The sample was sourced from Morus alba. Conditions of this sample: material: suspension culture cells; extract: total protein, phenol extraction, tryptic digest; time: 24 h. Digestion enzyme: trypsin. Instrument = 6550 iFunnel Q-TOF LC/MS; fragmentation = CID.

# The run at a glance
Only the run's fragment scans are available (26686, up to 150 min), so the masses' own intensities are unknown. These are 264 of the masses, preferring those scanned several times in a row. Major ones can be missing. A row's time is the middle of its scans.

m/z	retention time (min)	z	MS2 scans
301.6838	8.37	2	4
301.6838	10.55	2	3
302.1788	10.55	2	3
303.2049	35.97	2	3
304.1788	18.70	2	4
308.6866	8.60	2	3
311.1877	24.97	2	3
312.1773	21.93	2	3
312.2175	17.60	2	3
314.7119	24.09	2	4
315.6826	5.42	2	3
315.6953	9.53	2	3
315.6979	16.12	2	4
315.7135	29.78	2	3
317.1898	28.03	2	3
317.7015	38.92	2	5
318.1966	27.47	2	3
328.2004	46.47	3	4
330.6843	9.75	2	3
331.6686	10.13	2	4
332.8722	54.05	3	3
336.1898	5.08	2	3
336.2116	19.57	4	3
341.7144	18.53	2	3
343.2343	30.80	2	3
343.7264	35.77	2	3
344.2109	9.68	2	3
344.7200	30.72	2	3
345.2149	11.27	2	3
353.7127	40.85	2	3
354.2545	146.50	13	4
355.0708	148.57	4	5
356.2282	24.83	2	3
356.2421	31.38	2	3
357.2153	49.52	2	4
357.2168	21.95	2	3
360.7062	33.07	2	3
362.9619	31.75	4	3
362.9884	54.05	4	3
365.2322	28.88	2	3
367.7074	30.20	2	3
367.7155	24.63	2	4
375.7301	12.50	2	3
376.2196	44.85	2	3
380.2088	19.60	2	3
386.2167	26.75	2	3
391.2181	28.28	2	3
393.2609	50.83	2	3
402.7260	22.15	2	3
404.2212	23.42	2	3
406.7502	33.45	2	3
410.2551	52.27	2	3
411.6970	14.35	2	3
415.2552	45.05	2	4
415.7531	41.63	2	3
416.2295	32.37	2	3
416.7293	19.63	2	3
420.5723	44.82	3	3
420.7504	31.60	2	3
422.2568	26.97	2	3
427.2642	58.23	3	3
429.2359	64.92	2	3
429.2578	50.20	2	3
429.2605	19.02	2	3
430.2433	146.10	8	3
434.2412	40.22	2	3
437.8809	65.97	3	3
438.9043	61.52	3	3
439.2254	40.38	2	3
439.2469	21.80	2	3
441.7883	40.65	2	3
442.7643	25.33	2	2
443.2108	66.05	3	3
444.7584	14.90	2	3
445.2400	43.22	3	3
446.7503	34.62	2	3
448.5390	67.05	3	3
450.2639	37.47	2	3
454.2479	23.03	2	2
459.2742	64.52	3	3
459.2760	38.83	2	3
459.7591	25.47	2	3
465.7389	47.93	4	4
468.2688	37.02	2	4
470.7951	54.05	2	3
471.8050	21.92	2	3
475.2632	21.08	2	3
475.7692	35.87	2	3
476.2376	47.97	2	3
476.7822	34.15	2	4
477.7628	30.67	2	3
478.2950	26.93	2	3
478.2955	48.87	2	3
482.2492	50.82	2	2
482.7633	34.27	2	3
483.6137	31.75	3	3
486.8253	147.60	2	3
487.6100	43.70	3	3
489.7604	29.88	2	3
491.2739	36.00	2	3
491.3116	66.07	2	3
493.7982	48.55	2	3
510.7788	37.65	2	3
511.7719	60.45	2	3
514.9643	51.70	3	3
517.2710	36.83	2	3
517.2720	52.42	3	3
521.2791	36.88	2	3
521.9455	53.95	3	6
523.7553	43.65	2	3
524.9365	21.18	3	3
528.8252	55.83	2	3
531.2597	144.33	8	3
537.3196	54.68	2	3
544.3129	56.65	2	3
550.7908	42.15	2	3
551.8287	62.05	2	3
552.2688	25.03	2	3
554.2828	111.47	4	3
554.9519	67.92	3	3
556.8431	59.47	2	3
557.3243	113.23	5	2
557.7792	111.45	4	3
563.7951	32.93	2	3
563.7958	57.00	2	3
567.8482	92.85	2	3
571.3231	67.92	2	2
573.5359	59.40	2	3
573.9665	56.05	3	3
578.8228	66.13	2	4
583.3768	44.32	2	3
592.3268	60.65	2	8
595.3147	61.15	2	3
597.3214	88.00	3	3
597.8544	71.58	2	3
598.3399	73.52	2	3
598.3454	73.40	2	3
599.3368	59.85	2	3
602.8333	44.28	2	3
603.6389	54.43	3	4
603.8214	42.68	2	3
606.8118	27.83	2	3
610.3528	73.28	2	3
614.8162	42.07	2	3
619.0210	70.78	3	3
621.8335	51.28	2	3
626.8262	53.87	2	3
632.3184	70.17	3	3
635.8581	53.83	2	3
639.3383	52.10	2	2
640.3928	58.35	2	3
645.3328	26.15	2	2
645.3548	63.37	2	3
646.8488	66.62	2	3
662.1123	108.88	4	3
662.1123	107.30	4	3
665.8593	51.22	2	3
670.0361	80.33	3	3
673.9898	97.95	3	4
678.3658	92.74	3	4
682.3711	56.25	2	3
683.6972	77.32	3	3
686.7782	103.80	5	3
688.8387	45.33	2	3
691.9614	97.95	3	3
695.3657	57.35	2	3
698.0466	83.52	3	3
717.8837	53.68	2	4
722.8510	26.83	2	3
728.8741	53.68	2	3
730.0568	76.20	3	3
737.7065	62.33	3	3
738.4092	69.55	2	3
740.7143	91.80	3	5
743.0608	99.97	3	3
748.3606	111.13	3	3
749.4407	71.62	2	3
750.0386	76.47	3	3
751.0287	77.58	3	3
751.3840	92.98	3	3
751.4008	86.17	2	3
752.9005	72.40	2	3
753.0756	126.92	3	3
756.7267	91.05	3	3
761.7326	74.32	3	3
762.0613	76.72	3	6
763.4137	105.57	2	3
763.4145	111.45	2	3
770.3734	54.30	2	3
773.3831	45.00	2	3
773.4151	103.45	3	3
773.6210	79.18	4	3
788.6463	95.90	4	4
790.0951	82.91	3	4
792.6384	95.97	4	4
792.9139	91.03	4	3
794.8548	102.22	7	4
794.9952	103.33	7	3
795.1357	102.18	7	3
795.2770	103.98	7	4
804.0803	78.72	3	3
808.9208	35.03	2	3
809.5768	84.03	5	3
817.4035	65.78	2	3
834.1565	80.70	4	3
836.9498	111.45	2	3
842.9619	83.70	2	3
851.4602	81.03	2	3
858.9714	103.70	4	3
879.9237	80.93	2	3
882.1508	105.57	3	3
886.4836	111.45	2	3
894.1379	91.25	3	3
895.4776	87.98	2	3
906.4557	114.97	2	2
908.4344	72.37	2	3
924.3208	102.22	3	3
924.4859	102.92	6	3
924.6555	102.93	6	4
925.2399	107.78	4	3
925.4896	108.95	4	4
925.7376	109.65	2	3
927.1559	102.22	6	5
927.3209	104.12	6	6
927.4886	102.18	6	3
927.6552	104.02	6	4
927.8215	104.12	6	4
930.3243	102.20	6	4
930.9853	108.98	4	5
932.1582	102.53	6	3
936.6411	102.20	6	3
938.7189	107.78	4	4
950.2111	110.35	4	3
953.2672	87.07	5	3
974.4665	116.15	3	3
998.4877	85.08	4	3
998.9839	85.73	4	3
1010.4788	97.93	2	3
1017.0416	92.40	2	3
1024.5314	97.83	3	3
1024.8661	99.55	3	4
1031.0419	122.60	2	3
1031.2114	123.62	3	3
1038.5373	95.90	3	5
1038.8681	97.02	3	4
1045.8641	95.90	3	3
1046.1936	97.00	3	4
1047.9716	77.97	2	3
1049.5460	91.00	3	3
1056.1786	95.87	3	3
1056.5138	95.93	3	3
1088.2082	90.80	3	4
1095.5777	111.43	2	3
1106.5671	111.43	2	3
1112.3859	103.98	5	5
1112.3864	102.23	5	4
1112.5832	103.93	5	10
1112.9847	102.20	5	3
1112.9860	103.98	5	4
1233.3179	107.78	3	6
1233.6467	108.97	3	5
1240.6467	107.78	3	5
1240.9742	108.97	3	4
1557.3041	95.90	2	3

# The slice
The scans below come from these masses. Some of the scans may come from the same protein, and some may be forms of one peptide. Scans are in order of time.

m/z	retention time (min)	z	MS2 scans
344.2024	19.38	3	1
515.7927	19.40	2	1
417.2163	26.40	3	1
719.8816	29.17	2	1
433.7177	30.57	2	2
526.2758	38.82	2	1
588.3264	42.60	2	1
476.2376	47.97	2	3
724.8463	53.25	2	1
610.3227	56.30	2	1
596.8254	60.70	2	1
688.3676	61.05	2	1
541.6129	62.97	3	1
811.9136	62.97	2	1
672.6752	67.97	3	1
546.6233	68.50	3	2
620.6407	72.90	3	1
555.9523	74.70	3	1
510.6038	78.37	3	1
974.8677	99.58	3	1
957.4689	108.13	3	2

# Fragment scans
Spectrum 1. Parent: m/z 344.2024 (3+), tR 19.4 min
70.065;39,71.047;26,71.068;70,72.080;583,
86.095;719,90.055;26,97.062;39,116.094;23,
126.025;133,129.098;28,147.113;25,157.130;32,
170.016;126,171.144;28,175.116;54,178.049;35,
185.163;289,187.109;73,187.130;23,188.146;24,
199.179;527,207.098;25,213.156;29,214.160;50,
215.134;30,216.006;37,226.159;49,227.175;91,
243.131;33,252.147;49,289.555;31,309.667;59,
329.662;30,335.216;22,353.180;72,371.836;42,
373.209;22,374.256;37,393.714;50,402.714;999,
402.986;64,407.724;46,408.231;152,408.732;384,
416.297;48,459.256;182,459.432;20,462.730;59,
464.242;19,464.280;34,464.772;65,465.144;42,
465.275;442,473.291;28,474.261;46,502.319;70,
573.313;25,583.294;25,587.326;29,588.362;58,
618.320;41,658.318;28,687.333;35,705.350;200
Ranking:
#1 LLVSDEARK	0.99
Peaks accounted for: 72.080: Imm-V, 86.095: Imm-L/I, 147.113: y1, 187.109: VS internal, 199.179: a2, 227.175: b2, 252.147: y4^2, 309.667: y5^2, 353.180: y6^2, 374.256: y3, 393.714: y7-H2O^2, 402.714: y7^2, 459.256: y8^2, 618.320: y5, 687.333: y6-H2O, 705.350: y6

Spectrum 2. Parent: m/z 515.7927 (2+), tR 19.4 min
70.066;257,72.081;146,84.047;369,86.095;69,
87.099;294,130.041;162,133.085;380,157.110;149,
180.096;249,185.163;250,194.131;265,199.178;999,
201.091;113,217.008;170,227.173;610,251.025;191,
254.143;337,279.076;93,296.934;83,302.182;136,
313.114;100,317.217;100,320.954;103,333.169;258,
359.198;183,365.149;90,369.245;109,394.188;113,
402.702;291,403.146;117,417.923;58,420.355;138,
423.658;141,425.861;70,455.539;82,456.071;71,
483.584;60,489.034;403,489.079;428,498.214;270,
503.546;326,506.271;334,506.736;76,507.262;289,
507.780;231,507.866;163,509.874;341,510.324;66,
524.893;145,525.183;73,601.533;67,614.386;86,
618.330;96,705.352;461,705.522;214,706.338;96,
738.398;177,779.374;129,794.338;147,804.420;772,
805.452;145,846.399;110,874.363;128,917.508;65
Same neutral mass as scan 1, in a different charge state and at about the same time. The peaks in common include that scan's b2, y5 and y6.
Ranking:
#1 LLVSDEARK	0.85
Peaks accounted for: 72.081: Imm-V, 86.095: Imm-L/I, 199.178: a2, 227.173: b2, 403.146: SDEA internal, 618.330: y5, 705.352: y6, 804.420: y7, 917.508: y8

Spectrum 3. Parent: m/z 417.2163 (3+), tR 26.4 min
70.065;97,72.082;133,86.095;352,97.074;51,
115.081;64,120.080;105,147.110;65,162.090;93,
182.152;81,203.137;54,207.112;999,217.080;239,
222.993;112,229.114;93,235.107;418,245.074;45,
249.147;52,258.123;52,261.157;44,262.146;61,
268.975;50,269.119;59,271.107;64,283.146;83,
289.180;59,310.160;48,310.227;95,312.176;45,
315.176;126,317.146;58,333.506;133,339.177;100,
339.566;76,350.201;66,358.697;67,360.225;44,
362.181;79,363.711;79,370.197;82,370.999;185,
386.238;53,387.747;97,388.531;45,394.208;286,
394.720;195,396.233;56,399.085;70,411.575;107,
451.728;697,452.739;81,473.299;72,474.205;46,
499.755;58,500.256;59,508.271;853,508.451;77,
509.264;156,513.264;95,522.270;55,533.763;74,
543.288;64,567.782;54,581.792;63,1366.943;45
Ranking:
#1 SFIDASRPGGSR	0.99
Peaks accounted for: 70.065: Imm-P, 86.095: Imm-L/I, 120.080: Imm-F, 207.112: a2, 235.107: b2, 261.157: FI internal, 262.146: y2, 315.176: y6^2, 339.177: y10^3, 358.697: y7^2, 394.208: y8^2, 451.728: y9^2, 499.755: y10-NH3^2, 500.256: y10-NH3^2 isotope, 508.271: y10^2, 581.792: y11^2

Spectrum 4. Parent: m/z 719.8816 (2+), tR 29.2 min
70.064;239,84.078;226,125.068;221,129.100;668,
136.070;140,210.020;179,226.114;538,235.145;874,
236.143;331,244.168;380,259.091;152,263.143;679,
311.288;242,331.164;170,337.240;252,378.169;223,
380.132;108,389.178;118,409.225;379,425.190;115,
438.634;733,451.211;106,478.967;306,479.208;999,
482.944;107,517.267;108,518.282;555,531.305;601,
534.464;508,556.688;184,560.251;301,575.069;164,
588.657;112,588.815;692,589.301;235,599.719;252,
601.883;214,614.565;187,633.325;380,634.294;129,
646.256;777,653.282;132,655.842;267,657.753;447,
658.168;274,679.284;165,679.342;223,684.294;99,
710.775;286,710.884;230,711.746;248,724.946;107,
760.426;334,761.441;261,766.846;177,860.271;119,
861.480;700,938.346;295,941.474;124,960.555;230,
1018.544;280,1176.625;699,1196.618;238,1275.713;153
Ranking:
#1 YVDTVTPQYKPK	0.99
Peaks accounted for: 70.064: Imm-P, 235.145: a2, 244.168: y2, 263.143: b2, 378.169: b3, 479.208: b4, 531.305: y9^2, 588.815: y10^2, 589.301: b10-H2O^2, 679.342: b6, 710.884: precursor-H2O^2, 760.426: y6, 861.480: y7, 960.555: y8, 1176.625: y10, 1275.713: y11

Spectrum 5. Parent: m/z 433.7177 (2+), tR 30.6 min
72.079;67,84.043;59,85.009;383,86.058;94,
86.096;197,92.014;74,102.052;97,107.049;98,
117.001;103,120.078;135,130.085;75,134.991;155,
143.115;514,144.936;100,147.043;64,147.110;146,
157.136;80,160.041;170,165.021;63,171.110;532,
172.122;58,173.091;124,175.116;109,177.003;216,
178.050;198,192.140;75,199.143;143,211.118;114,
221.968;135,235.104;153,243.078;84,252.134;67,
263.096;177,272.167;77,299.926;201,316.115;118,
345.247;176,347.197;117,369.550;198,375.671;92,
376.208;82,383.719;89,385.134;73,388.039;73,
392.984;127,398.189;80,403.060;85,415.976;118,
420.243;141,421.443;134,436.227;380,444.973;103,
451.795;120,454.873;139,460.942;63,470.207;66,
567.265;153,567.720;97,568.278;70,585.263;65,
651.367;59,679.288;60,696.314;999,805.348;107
Ranking:
#1 AVEMFNR	0.90
Peaks accounted for: 72.079: Imm-V, 84.043: Imm-E-H2O, 102.052: Imm-E, 120.078: Imm-F, 143.115: a2, 171.110: b2, 175.116: y1, 398.189: y6^2, 436.227: y3, 567.265: y4, 679.288: y5-NH3, 696.314: y5

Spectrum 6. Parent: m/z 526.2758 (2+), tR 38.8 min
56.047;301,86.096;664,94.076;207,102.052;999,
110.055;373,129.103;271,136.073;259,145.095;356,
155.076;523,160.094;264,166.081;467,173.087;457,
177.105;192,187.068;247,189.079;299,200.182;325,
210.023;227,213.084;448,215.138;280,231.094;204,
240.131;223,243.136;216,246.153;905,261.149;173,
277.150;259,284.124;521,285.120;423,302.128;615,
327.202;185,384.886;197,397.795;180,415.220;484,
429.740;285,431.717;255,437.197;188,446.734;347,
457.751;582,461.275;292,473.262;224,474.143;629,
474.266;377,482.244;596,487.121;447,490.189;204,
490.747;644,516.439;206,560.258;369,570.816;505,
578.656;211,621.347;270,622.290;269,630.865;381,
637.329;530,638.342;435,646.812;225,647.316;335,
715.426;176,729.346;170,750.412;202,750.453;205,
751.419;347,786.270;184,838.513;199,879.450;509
Ranking:
#1 ATELYLDAR	0.99
Peaks accounted for: 86.096: Imm-L/I, 136.073: Imm-Y, 145.095: a2, 246.153: y2, 284.124: b3-H2O, 415.220: b4, 431.717: y7-NH3^2, 474.266: y4, 482.244: y8-NH3^2, 490.747: y8^2, 637.329: y5, 750.412: y6, 879.450: y7

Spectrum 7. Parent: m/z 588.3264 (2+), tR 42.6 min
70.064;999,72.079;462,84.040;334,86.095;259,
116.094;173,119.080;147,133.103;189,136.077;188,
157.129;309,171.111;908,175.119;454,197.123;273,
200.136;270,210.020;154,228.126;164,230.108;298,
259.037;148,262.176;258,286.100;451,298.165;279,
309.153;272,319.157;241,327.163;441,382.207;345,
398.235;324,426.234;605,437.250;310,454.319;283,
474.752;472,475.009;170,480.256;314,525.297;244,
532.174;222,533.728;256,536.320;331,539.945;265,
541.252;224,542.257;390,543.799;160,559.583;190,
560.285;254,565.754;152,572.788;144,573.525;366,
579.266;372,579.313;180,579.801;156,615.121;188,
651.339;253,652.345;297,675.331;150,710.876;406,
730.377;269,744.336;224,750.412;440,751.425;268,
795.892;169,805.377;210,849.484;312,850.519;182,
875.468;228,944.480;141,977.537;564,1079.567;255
Ranking:
#1 PTQVVDVYVR	0.99
Peaks accounted for: 70.064: Imm-P, 72.079: Imm-V, 136.077: Imm-Y, 171.111: a2, 175.119: y1, 309.153: b3-H2O, 327.163: b3, 426.234: b4, 437.250: y3, 525.297: b5, 536.320: y4, 579.313: precursor-H2O^2, 579.801: precursor-NH3^2, 651.339: y5, 750.412: y6, 849.484: y7, 977.537: y8

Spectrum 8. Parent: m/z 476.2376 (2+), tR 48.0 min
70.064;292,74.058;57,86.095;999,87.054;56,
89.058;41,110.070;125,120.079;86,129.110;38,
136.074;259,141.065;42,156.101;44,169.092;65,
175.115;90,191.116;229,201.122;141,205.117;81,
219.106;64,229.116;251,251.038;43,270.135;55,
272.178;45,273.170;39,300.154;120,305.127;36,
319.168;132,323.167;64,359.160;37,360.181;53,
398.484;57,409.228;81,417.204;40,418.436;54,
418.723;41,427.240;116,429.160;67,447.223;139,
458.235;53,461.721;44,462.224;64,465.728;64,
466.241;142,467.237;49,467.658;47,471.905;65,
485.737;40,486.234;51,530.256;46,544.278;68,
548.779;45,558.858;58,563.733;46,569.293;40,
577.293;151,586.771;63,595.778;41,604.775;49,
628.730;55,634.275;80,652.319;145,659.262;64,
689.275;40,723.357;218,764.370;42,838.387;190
Ranking:
#1 IDAWFGSR	0.99
Peaks accounted for: 86.095: Imm-L/I, 120.079: Imm-F, 201.122: a2, 229.116: b2, 300.154: b3, 319.168: y3, 466.241: y4, 467.237: precursor-H2O^2, 486.234: b4, 652.319: y5, 723.357: y6, 838.387: y7

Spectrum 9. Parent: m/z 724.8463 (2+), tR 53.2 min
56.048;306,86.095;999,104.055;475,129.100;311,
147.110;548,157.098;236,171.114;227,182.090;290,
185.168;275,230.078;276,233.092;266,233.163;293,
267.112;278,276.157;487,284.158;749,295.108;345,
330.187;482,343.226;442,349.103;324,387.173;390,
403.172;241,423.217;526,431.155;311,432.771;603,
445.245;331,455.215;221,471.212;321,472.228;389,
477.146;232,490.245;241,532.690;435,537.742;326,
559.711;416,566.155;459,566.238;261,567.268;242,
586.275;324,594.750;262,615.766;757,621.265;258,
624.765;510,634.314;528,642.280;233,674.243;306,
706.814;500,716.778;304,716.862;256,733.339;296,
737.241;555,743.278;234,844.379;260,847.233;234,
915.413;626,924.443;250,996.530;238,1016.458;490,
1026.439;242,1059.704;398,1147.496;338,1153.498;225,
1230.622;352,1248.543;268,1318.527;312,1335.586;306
Ranking:
#1 ISTMTAEEYFEK	0.90
Peaks accounted for: 86.095: Imm-L/I, 104.055: Imm-M, 276.157: y2, 284.158: b3-H2O, 423.217: y3, 586.275: y4, 615.766: y10-H2O^2, 624.765: y10^2, 844.379: y6, 915.413: y7, 1016.458: y8, 1026.439: b9, 1147.496: y9, 1248.543: y10, 1318.527: y11-NH3, 1335.586: y11

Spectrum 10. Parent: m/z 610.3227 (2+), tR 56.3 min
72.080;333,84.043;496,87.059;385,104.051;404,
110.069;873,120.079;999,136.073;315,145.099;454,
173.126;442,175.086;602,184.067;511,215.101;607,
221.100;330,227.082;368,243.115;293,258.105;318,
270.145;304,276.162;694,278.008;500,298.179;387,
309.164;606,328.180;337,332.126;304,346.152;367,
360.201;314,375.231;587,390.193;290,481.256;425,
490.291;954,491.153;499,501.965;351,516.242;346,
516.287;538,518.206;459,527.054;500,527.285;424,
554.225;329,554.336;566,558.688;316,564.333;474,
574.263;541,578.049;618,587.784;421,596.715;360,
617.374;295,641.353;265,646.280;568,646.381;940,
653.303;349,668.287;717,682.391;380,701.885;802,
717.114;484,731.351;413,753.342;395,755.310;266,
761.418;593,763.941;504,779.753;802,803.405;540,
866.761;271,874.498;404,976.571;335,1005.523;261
Ranking:
#1 VDMLDGVTITR	0.99
Peaks accounted for: 72.080: Imm-V, 104.051: Imm-M, 215.101: b2, 276.162: y2, 490.291: y4, 574.263: b5, 646.381: y6, 761.418: y7, 874.498: y8, 1005.523: y9

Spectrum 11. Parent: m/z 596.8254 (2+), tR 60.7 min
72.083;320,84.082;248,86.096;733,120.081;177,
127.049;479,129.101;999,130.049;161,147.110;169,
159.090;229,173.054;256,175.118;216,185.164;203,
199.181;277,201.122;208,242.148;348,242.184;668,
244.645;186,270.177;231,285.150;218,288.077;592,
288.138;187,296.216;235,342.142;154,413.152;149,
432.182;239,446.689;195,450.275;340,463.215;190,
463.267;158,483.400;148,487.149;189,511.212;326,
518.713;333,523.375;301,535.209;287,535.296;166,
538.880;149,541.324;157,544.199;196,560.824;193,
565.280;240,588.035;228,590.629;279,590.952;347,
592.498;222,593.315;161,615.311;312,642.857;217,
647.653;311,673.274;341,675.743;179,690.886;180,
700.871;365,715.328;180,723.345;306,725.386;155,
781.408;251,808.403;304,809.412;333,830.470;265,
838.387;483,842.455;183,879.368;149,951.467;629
Against scan 8, the neutral mass is about 241.18 Da heavier. The peaks in common include that scan's y6 and y7. Moved by the same mass: that scan's b3 to 541.324 (b5 here).
Ranking:
#1 LKIDAWFGSR	0.99
Peaks accounted for: 86.096: Imm-L/I, 120.081: Imm-F, 159.090: Imm-W, 175.118: y1, 242.184: b2, 541.324: b5, 723.345: y6, 838.387: y7, 951.467: y8

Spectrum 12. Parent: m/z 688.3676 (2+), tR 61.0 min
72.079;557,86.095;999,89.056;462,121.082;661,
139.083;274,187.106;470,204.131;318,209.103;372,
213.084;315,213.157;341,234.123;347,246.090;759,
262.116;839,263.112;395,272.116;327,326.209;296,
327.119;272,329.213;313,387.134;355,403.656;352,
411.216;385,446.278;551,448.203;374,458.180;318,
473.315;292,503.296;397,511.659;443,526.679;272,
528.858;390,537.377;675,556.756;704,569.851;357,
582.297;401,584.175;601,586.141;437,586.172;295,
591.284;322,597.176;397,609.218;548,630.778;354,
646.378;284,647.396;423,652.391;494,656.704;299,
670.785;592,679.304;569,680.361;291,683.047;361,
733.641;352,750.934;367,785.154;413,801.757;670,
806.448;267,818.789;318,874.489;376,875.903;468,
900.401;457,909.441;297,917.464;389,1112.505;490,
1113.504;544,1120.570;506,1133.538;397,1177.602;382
Ranking: no confident match

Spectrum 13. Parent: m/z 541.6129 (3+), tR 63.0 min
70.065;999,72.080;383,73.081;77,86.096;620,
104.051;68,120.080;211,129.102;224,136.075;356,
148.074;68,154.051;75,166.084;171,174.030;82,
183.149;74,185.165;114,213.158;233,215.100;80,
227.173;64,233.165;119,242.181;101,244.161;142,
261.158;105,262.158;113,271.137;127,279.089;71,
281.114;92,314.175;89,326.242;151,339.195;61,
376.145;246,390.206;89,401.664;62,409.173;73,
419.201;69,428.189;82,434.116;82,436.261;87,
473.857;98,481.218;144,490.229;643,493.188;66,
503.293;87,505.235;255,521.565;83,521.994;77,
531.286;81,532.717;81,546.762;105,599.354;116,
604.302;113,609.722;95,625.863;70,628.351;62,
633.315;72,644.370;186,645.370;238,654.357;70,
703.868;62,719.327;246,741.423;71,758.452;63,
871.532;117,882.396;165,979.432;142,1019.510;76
Ranking:
#1 IFVGNLPYDVDSQR	0.99
Peaks accounted for: 70.065: Imm-P, 72.080: Imm-V, 86.096: Imm-L/I, 120.080: Imm-F, 136.075: Imm-Y, 215.100: DV internal, 233.165: a2, 261.158: b2, 271.137: VGN internal, 376.145: PYD internal, 390.206: y3, 481.218: y8-H2O^2, 490.229: y8^2, 493.188: YDVD internal, 503.293: a5, 505.235: y4, 531.286: b5, 546.762: y9^2, 604.302: y5, 644.370: b6, 719.327: y6, 741.423: b7, 882.396: y7, 979.432: y8, 1019.510: b9

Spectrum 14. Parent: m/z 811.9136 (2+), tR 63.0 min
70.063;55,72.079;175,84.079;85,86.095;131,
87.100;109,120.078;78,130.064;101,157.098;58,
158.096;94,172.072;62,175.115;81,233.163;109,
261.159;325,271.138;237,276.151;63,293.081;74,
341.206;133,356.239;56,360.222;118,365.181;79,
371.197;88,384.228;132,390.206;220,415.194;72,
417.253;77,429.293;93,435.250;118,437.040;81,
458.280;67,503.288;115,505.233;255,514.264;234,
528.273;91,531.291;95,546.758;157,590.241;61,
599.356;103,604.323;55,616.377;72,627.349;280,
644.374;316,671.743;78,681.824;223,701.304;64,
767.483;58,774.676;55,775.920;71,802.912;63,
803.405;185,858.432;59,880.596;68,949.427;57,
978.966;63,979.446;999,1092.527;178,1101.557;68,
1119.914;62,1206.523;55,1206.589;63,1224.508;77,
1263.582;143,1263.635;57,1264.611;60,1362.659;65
Same neutral mass as scan 13, at another charge and at about the same time. Recurring here: that scan's b2, b5, b6, y3, y4 and y8.
Ranking:
#1 IFVGNLPYDVDSQR	0.99
Peaks accounted for: 70.063: Imm-P, 72.079: Imm-V, 86.095: Imm-L/I, 157.098: VG internal, 172.072: GN internal, 233.163: a2, 261.159: b2, 271.138: VGN internal, 360.222: b3, 390.206: y3, 417.253: b4, 505.233: y4, 514.264: b5-NH3, 531.291: b5, 590.241: PYDVD internal, 616.377: a6, 627.349: b6-NH3, 644.374: b6, 681.824: y12^2, 802.912: precursor-H2O^2, 803.405: precursor-NH3^2, 979.446: y8, 1092.527: y9, 1101.557: b10-NH3, 1206.589: y10, 1263.582: y11, 1362.659: y12

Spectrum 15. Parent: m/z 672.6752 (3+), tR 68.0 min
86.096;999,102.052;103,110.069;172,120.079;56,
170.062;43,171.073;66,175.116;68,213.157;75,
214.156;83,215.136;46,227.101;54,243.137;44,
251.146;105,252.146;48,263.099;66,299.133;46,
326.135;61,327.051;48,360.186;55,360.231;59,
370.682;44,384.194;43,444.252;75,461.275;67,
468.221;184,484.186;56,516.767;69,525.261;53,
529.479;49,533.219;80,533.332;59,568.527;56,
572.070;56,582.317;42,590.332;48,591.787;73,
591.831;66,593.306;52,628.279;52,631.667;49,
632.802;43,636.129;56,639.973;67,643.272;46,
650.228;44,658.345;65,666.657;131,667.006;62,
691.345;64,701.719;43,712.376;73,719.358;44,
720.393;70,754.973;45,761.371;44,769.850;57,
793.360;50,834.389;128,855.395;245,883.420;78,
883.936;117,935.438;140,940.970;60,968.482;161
Ranking:
#1 HLNLDFDLITDEETGKR	0.99
Peaks accounted for: 86.096: Imm-L/I, 110.069: Imm-H, 120.079: Imm-F, 175.116: y1, 215.136: IT internal, 251.146: b2, 263.099: DF internal, 360.186: y6^2, 360.231: y3, 370.682: b6^2, 444.252: y4-NH3, 461.275: y4, 468.221: y8^2, 590.332: y5, 593.306: b5, 666.657: precursor-H2O^3, 667.006: precursor-NH3^3, 719.358: y6, 761.371: y13-NH3^2, 769.850: b13-NH3^2, 834.389: y7, 855.395: b7, 883.420: y15^2, 935.438: y8, 968.482: b8

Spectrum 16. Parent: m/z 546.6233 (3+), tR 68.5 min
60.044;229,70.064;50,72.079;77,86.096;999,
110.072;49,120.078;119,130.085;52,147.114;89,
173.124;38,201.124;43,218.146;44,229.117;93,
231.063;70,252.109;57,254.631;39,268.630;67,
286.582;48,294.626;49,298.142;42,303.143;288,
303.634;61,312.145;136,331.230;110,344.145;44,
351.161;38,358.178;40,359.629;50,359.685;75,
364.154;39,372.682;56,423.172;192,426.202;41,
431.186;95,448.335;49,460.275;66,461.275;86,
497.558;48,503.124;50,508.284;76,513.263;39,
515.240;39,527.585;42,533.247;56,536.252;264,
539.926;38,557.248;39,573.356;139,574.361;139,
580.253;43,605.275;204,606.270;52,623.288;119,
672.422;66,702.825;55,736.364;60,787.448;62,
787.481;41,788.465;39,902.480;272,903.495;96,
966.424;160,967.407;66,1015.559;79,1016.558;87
Ranking:
#1 HNGNISLDDVIEIAK	0.99
Peaks accounted for: 60.044: Imm-S, 72.079: Imm-V, 86.096: Imm-L/I, 110.072: Imm-H, 130.085: y1-NH3, 147.114: y1, 201.124: y2-NH3, 218.146: y2, 229.117: LD internal, 252.109: b2, 268.630: b5^2, 303.143: b6-H2O^2, 303.634: b6-NH3^2, 312.145: b6^2, 331.230: y3, 344.145: LDD internal, 359.685: b7-H2O^2, 423.172: b4, 426.202: b8^2, 460.275: y4, 508.284: y9^2, 533.247: b10^2, 536.252: b5, 573.356: y5, 605.275: b6-H2O, 606.270: b6-NH3, 623.288: b6, 672.422: y6, 736.364: b7, 787.448: y7, 902.480: y8, 966.424: b9, 1015.559: y9, 1016.558: y9 isotope

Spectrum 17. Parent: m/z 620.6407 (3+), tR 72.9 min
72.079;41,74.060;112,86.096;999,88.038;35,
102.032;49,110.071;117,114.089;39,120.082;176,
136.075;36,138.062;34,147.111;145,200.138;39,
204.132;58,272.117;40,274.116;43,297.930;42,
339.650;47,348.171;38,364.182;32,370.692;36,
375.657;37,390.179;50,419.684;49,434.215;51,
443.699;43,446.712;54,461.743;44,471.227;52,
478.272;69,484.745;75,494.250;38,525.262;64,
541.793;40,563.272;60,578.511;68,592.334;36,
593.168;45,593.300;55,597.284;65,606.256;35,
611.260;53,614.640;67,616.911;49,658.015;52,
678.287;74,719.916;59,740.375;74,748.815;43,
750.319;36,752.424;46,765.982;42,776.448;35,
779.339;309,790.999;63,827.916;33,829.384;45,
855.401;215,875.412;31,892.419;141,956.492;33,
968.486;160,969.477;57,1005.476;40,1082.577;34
Compared with scan 15, this peptide measures about 156.10 Da lighter. The peaks in common include that scan's b5, b7 and b8. Moved by the same mass, divided by the ion's charge: scan 15's y3 to 204.132 (y2 here), y7 to 678.287 (y6 here), y8 to 779.339 (y7 here), y8^2 to 390.179 (y7^2 here).
Ranking:
#1 HLNLDFDLITDEETGK	0.99
Peaks accounted for: 74.060: y1^2, 86.096: Imm-L/I, 88.038: Imm-D, 110.071: Imm-H, 120.082: Imm-F, 147.111: y1, 204.132: y2, 339.650: y6^2, 348.171: b3-NH3, 370.692: b6^2, 390.179: y7^2, 419.684: b7-NH3^2, 446.712: y8^2, 478.272: b4, 484.745: b8^2, 494.250: y9-H2O^2, 563.272: y5, 593.300: b5, 614.640: precursor-H2O^3, 678.287: y6, 740.375: b6, 779.339: y7, 855.401: b7, 875.412: y8-NH3, 892.419: y8, 968.486: b8

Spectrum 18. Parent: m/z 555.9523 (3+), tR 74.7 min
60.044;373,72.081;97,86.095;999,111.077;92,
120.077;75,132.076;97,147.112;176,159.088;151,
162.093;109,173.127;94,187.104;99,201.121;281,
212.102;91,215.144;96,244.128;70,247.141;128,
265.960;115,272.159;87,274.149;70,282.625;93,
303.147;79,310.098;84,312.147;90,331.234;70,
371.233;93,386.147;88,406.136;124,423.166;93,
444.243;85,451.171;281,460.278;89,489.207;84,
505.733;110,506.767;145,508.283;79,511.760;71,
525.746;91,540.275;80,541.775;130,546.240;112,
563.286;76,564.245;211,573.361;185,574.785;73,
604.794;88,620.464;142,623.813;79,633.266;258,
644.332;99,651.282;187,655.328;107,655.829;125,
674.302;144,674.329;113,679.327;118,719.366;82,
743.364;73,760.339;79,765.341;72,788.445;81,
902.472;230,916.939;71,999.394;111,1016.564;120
Relative to scan 16, the neutral mass is about 27.99 Da heavier. Shared peaks include that scan's y1, y3, y4, y5, y8 and y9^2. Shifted by that mass, divided by the ion's charge: scan 16's b4 to 451.171, b5 to 564.245, b5^2 to 282.625, b6 to 651.282.
Ranking:
#1 (+27.99)-HNGNISLDDVIEIAK	0.85
Peaks accounted for: 60.044: Imm-S, 72.081: Imm-V, 86.095: Imm-L/I, 147.112: y1, 201.121: y2-NH3, 282.625: b5^2, 331.234: y3, 451.171: b4, 460.278: y4, 489.207: b9-NH3^2, 508.283: y9^2, 546.240: b5-H2O, 564.245: b5, 573.361: y5, 633.266: b6-H2O, 651.282: b6, 902.472: y8

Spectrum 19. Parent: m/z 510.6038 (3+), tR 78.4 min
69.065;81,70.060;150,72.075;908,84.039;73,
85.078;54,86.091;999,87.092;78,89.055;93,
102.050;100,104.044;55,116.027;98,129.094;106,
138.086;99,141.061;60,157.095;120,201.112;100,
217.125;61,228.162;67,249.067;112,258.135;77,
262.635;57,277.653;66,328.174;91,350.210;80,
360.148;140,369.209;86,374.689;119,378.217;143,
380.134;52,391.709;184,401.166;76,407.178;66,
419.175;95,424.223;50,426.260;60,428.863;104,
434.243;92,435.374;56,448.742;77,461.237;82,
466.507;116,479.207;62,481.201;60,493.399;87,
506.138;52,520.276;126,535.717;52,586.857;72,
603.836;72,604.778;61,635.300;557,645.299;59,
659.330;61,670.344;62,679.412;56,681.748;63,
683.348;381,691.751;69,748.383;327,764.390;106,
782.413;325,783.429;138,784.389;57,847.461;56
Ranking:
#1 VIHGFEVLDLMEK	0.99
Peaks accounted for: 277.653: b5^2, 350.210: b3, 374.689: y6^2, 391.709: b7^2, 424.223: y7^2, 520.276: y4, 635.300: y5, 659.330: y11^2, 683.348: b6, 748.383: y6, 764.390: b7-H2O, 782.413: b7, 847.461: y7

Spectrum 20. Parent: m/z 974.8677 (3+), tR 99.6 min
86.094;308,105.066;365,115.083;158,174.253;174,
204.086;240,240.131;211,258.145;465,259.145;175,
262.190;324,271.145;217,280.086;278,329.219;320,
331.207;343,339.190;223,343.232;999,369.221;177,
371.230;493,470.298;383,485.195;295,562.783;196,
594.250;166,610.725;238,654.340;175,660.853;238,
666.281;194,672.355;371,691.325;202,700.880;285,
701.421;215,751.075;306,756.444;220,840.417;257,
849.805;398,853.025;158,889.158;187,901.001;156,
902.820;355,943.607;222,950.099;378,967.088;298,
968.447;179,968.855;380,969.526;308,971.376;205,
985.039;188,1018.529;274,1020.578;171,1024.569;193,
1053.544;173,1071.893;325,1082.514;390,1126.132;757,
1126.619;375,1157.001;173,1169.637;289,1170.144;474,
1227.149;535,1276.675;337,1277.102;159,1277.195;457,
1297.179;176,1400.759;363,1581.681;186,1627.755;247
Ranking:
#1 ISGIVDSPNAVATLAIPTAIFDQDIRPK	0.90
Peaks accounted for: 86.094: Imm-L/I, 240.131: b3-H2O, 258.145: b3, 343.232: a4, 371.230: b4, 470.298: b5, 654.340: b7-H2O, 672.355: b7, 700.880: y12^2, 756.444: y6, 889.158: y25^3, 968.855: precursor-H2O^3, 1018.529: y8, 1020.578: y19^2, 1053.544: b11, 1126.132: y21^2, 1169.637: y22^2, 1170.144: y22^2 isotope, 1227.149: y23^2, 1276.675: y24^2, 1400.759: y12

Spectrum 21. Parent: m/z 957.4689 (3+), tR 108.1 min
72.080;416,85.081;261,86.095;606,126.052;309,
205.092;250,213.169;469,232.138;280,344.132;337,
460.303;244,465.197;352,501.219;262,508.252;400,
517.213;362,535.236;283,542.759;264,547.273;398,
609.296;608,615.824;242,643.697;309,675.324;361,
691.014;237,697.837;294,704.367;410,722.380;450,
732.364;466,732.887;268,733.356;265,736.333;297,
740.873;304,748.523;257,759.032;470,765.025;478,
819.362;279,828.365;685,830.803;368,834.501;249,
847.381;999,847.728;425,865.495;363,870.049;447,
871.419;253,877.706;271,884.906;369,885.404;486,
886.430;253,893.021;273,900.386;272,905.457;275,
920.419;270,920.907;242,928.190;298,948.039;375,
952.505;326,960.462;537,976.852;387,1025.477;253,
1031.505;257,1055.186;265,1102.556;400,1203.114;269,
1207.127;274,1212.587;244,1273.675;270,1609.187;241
Ranking:
#1 GFGFVTLSSESEVEDAIAALDGQSLDGR	0.90
Peaks accounted for: 72.080: Imm-V, 86.095: Imm-L/I, 205.092: b2, 232.138: y2, 508.252: b5, 542.759: y11-H2O^2, 547.273: y5, 609.296: b6, 675.324: y6, 704.367: b7-H2O, 722.380: b7, 732.364: y7, 847.381: y8, 871.419: y17-NH3^2, 960.462: y9, 1025.477: b10, 1031.505: y10, 1102.556: y11

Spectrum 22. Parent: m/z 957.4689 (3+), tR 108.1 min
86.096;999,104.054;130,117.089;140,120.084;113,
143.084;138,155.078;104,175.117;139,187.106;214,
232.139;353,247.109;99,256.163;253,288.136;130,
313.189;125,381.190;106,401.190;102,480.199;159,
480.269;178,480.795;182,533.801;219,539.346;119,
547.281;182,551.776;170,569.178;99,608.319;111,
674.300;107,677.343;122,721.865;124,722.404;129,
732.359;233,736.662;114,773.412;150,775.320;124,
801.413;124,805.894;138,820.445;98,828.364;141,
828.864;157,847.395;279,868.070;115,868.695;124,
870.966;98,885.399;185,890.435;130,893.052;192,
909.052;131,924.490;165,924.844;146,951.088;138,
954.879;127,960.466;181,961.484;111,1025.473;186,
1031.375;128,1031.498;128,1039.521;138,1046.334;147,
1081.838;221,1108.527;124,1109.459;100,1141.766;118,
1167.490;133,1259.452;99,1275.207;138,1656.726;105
Same precursor as scan 21 and at about the same time. Recurring here: that scan's b10, y2, y5, y7, y8, y9 and y10.
Ranking:
#1 GFGFVTLSSESEVEDAIAALDGQSLDGR	0.90
Peaks accounted for: 86.096: Imm-L/I, 175.117: y1, 232.139: y2, 256.163: AIA internal, 547.281: y5, 551.776: y11^2, 608.319: y12^2, 732.359: y7, 847.395: y8, 960.466: y9, 1025.473: b10, 1031.498: y10

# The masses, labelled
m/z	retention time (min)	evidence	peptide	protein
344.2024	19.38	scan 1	LLVSDEARK	ATP synthase subunit d, mitochondrial (W9SNX9)
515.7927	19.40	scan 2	LLVSDEARK	ATP synthase subunit d, mitochondrial (W9SNX9)
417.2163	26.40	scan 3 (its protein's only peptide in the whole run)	SFIDASRPGGSR	UBA and UBX domain-containing protein (W9R470) (rests on one peptide)
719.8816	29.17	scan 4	YVDTVTPQYKPK	ATP synthase subunit d, mitochondrial (W9SNX9)
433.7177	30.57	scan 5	AVEMFNR	31 kDa ribonucleoprotein (W9RV57)
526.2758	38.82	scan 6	ATELYLDAR	Mitochondrial import inner membrane translocase subunit TIM50 (W9QMZ2)
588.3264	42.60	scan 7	PTQVVDVYVR	60S ribosomal protein L12 (W9R6G5)
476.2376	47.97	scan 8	IDAWFGSR	60S ribosomal protein L9 (W9SMP3)
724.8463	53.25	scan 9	ISTMTAEEYFEK	ATP synthase subunit d, mitochondrial (W9SNX9)
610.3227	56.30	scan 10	VDMLDGVTITR	60S ribosomal protein L9 (W9SMP3)
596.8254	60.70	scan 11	LKIDAWFGSR	60S ribosomal protein L9 (W9SMP3)
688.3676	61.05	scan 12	unknown	-
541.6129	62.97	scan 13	IFVGNLPYDVDSQR	31 kDa ribonucleoprotein (W9RV57)
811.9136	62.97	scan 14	IFVGNLPYDVDSQR	31 kDa ribonucleoprotein (W9RV57)
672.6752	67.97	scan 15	HLNLDFDLITDEETGKR	60S ribosomal protein L9 (W9SMP3)
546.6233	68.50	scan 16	HNGNISLDDVIEIAK	60S ribosomal protein L12 (W9R6G5)
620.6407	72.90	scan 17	HLNLDFDLITDEETGK	60S ribosomal protein L9 (W9SMP3)
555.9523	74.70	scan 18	(+27.99)-HNGNISLDDVIEIAK	60S ribosomal protein L12 (W9R6G5)
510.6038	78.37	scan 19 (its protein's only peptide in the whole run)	VIHGFEVLDLMEK	Peptidyl-prolyl cis-trans isomerase (W9QZY6) (rests on one peptide)
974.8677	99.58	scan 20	ISGIVDSPNAVATLAIPTAIFDQDIRPK	Formamidase (W9QLK7)
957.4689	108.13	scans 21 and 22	GFGFVTLSSESEVEDAIAALDGQSLDGR	31 kDa ribonucleoprotein (W9RV57)

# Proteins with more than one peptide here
- Scans 1, 2, 4 and 9: 3 peptides of ATP synthase subunit d, mitochondrial (L484_014126, W9SNX9, Morus notabilis). These scans cover residues 27-35, 91-102 and 138-149 of its 168 residues.
- Scans 5, 13, 14, 21 and 22: 3 peptides of 31 kDa ribonucleoprotein (L484_018949, W9RV57, Morus notabilis). These scans cover residues 143-156, 198-204 and 277-304 of its 319 residues.
- Scans 7, 16 and 18: 2 peptides of 60S ribosomal protein L12 (L484_007651, W9R6G5, Morus notabilis). These scans cover residues 7-16 and 101-115 of its 166 residues.
- Scans 8, 10, 11, 15 and 17: 5 peptides of 60S ribosomal protein L9 (L484_000672, W9SMP3, Morus notabilis). These scans cover residues 40-56, 58-67 and 129-139 of its 194 residues.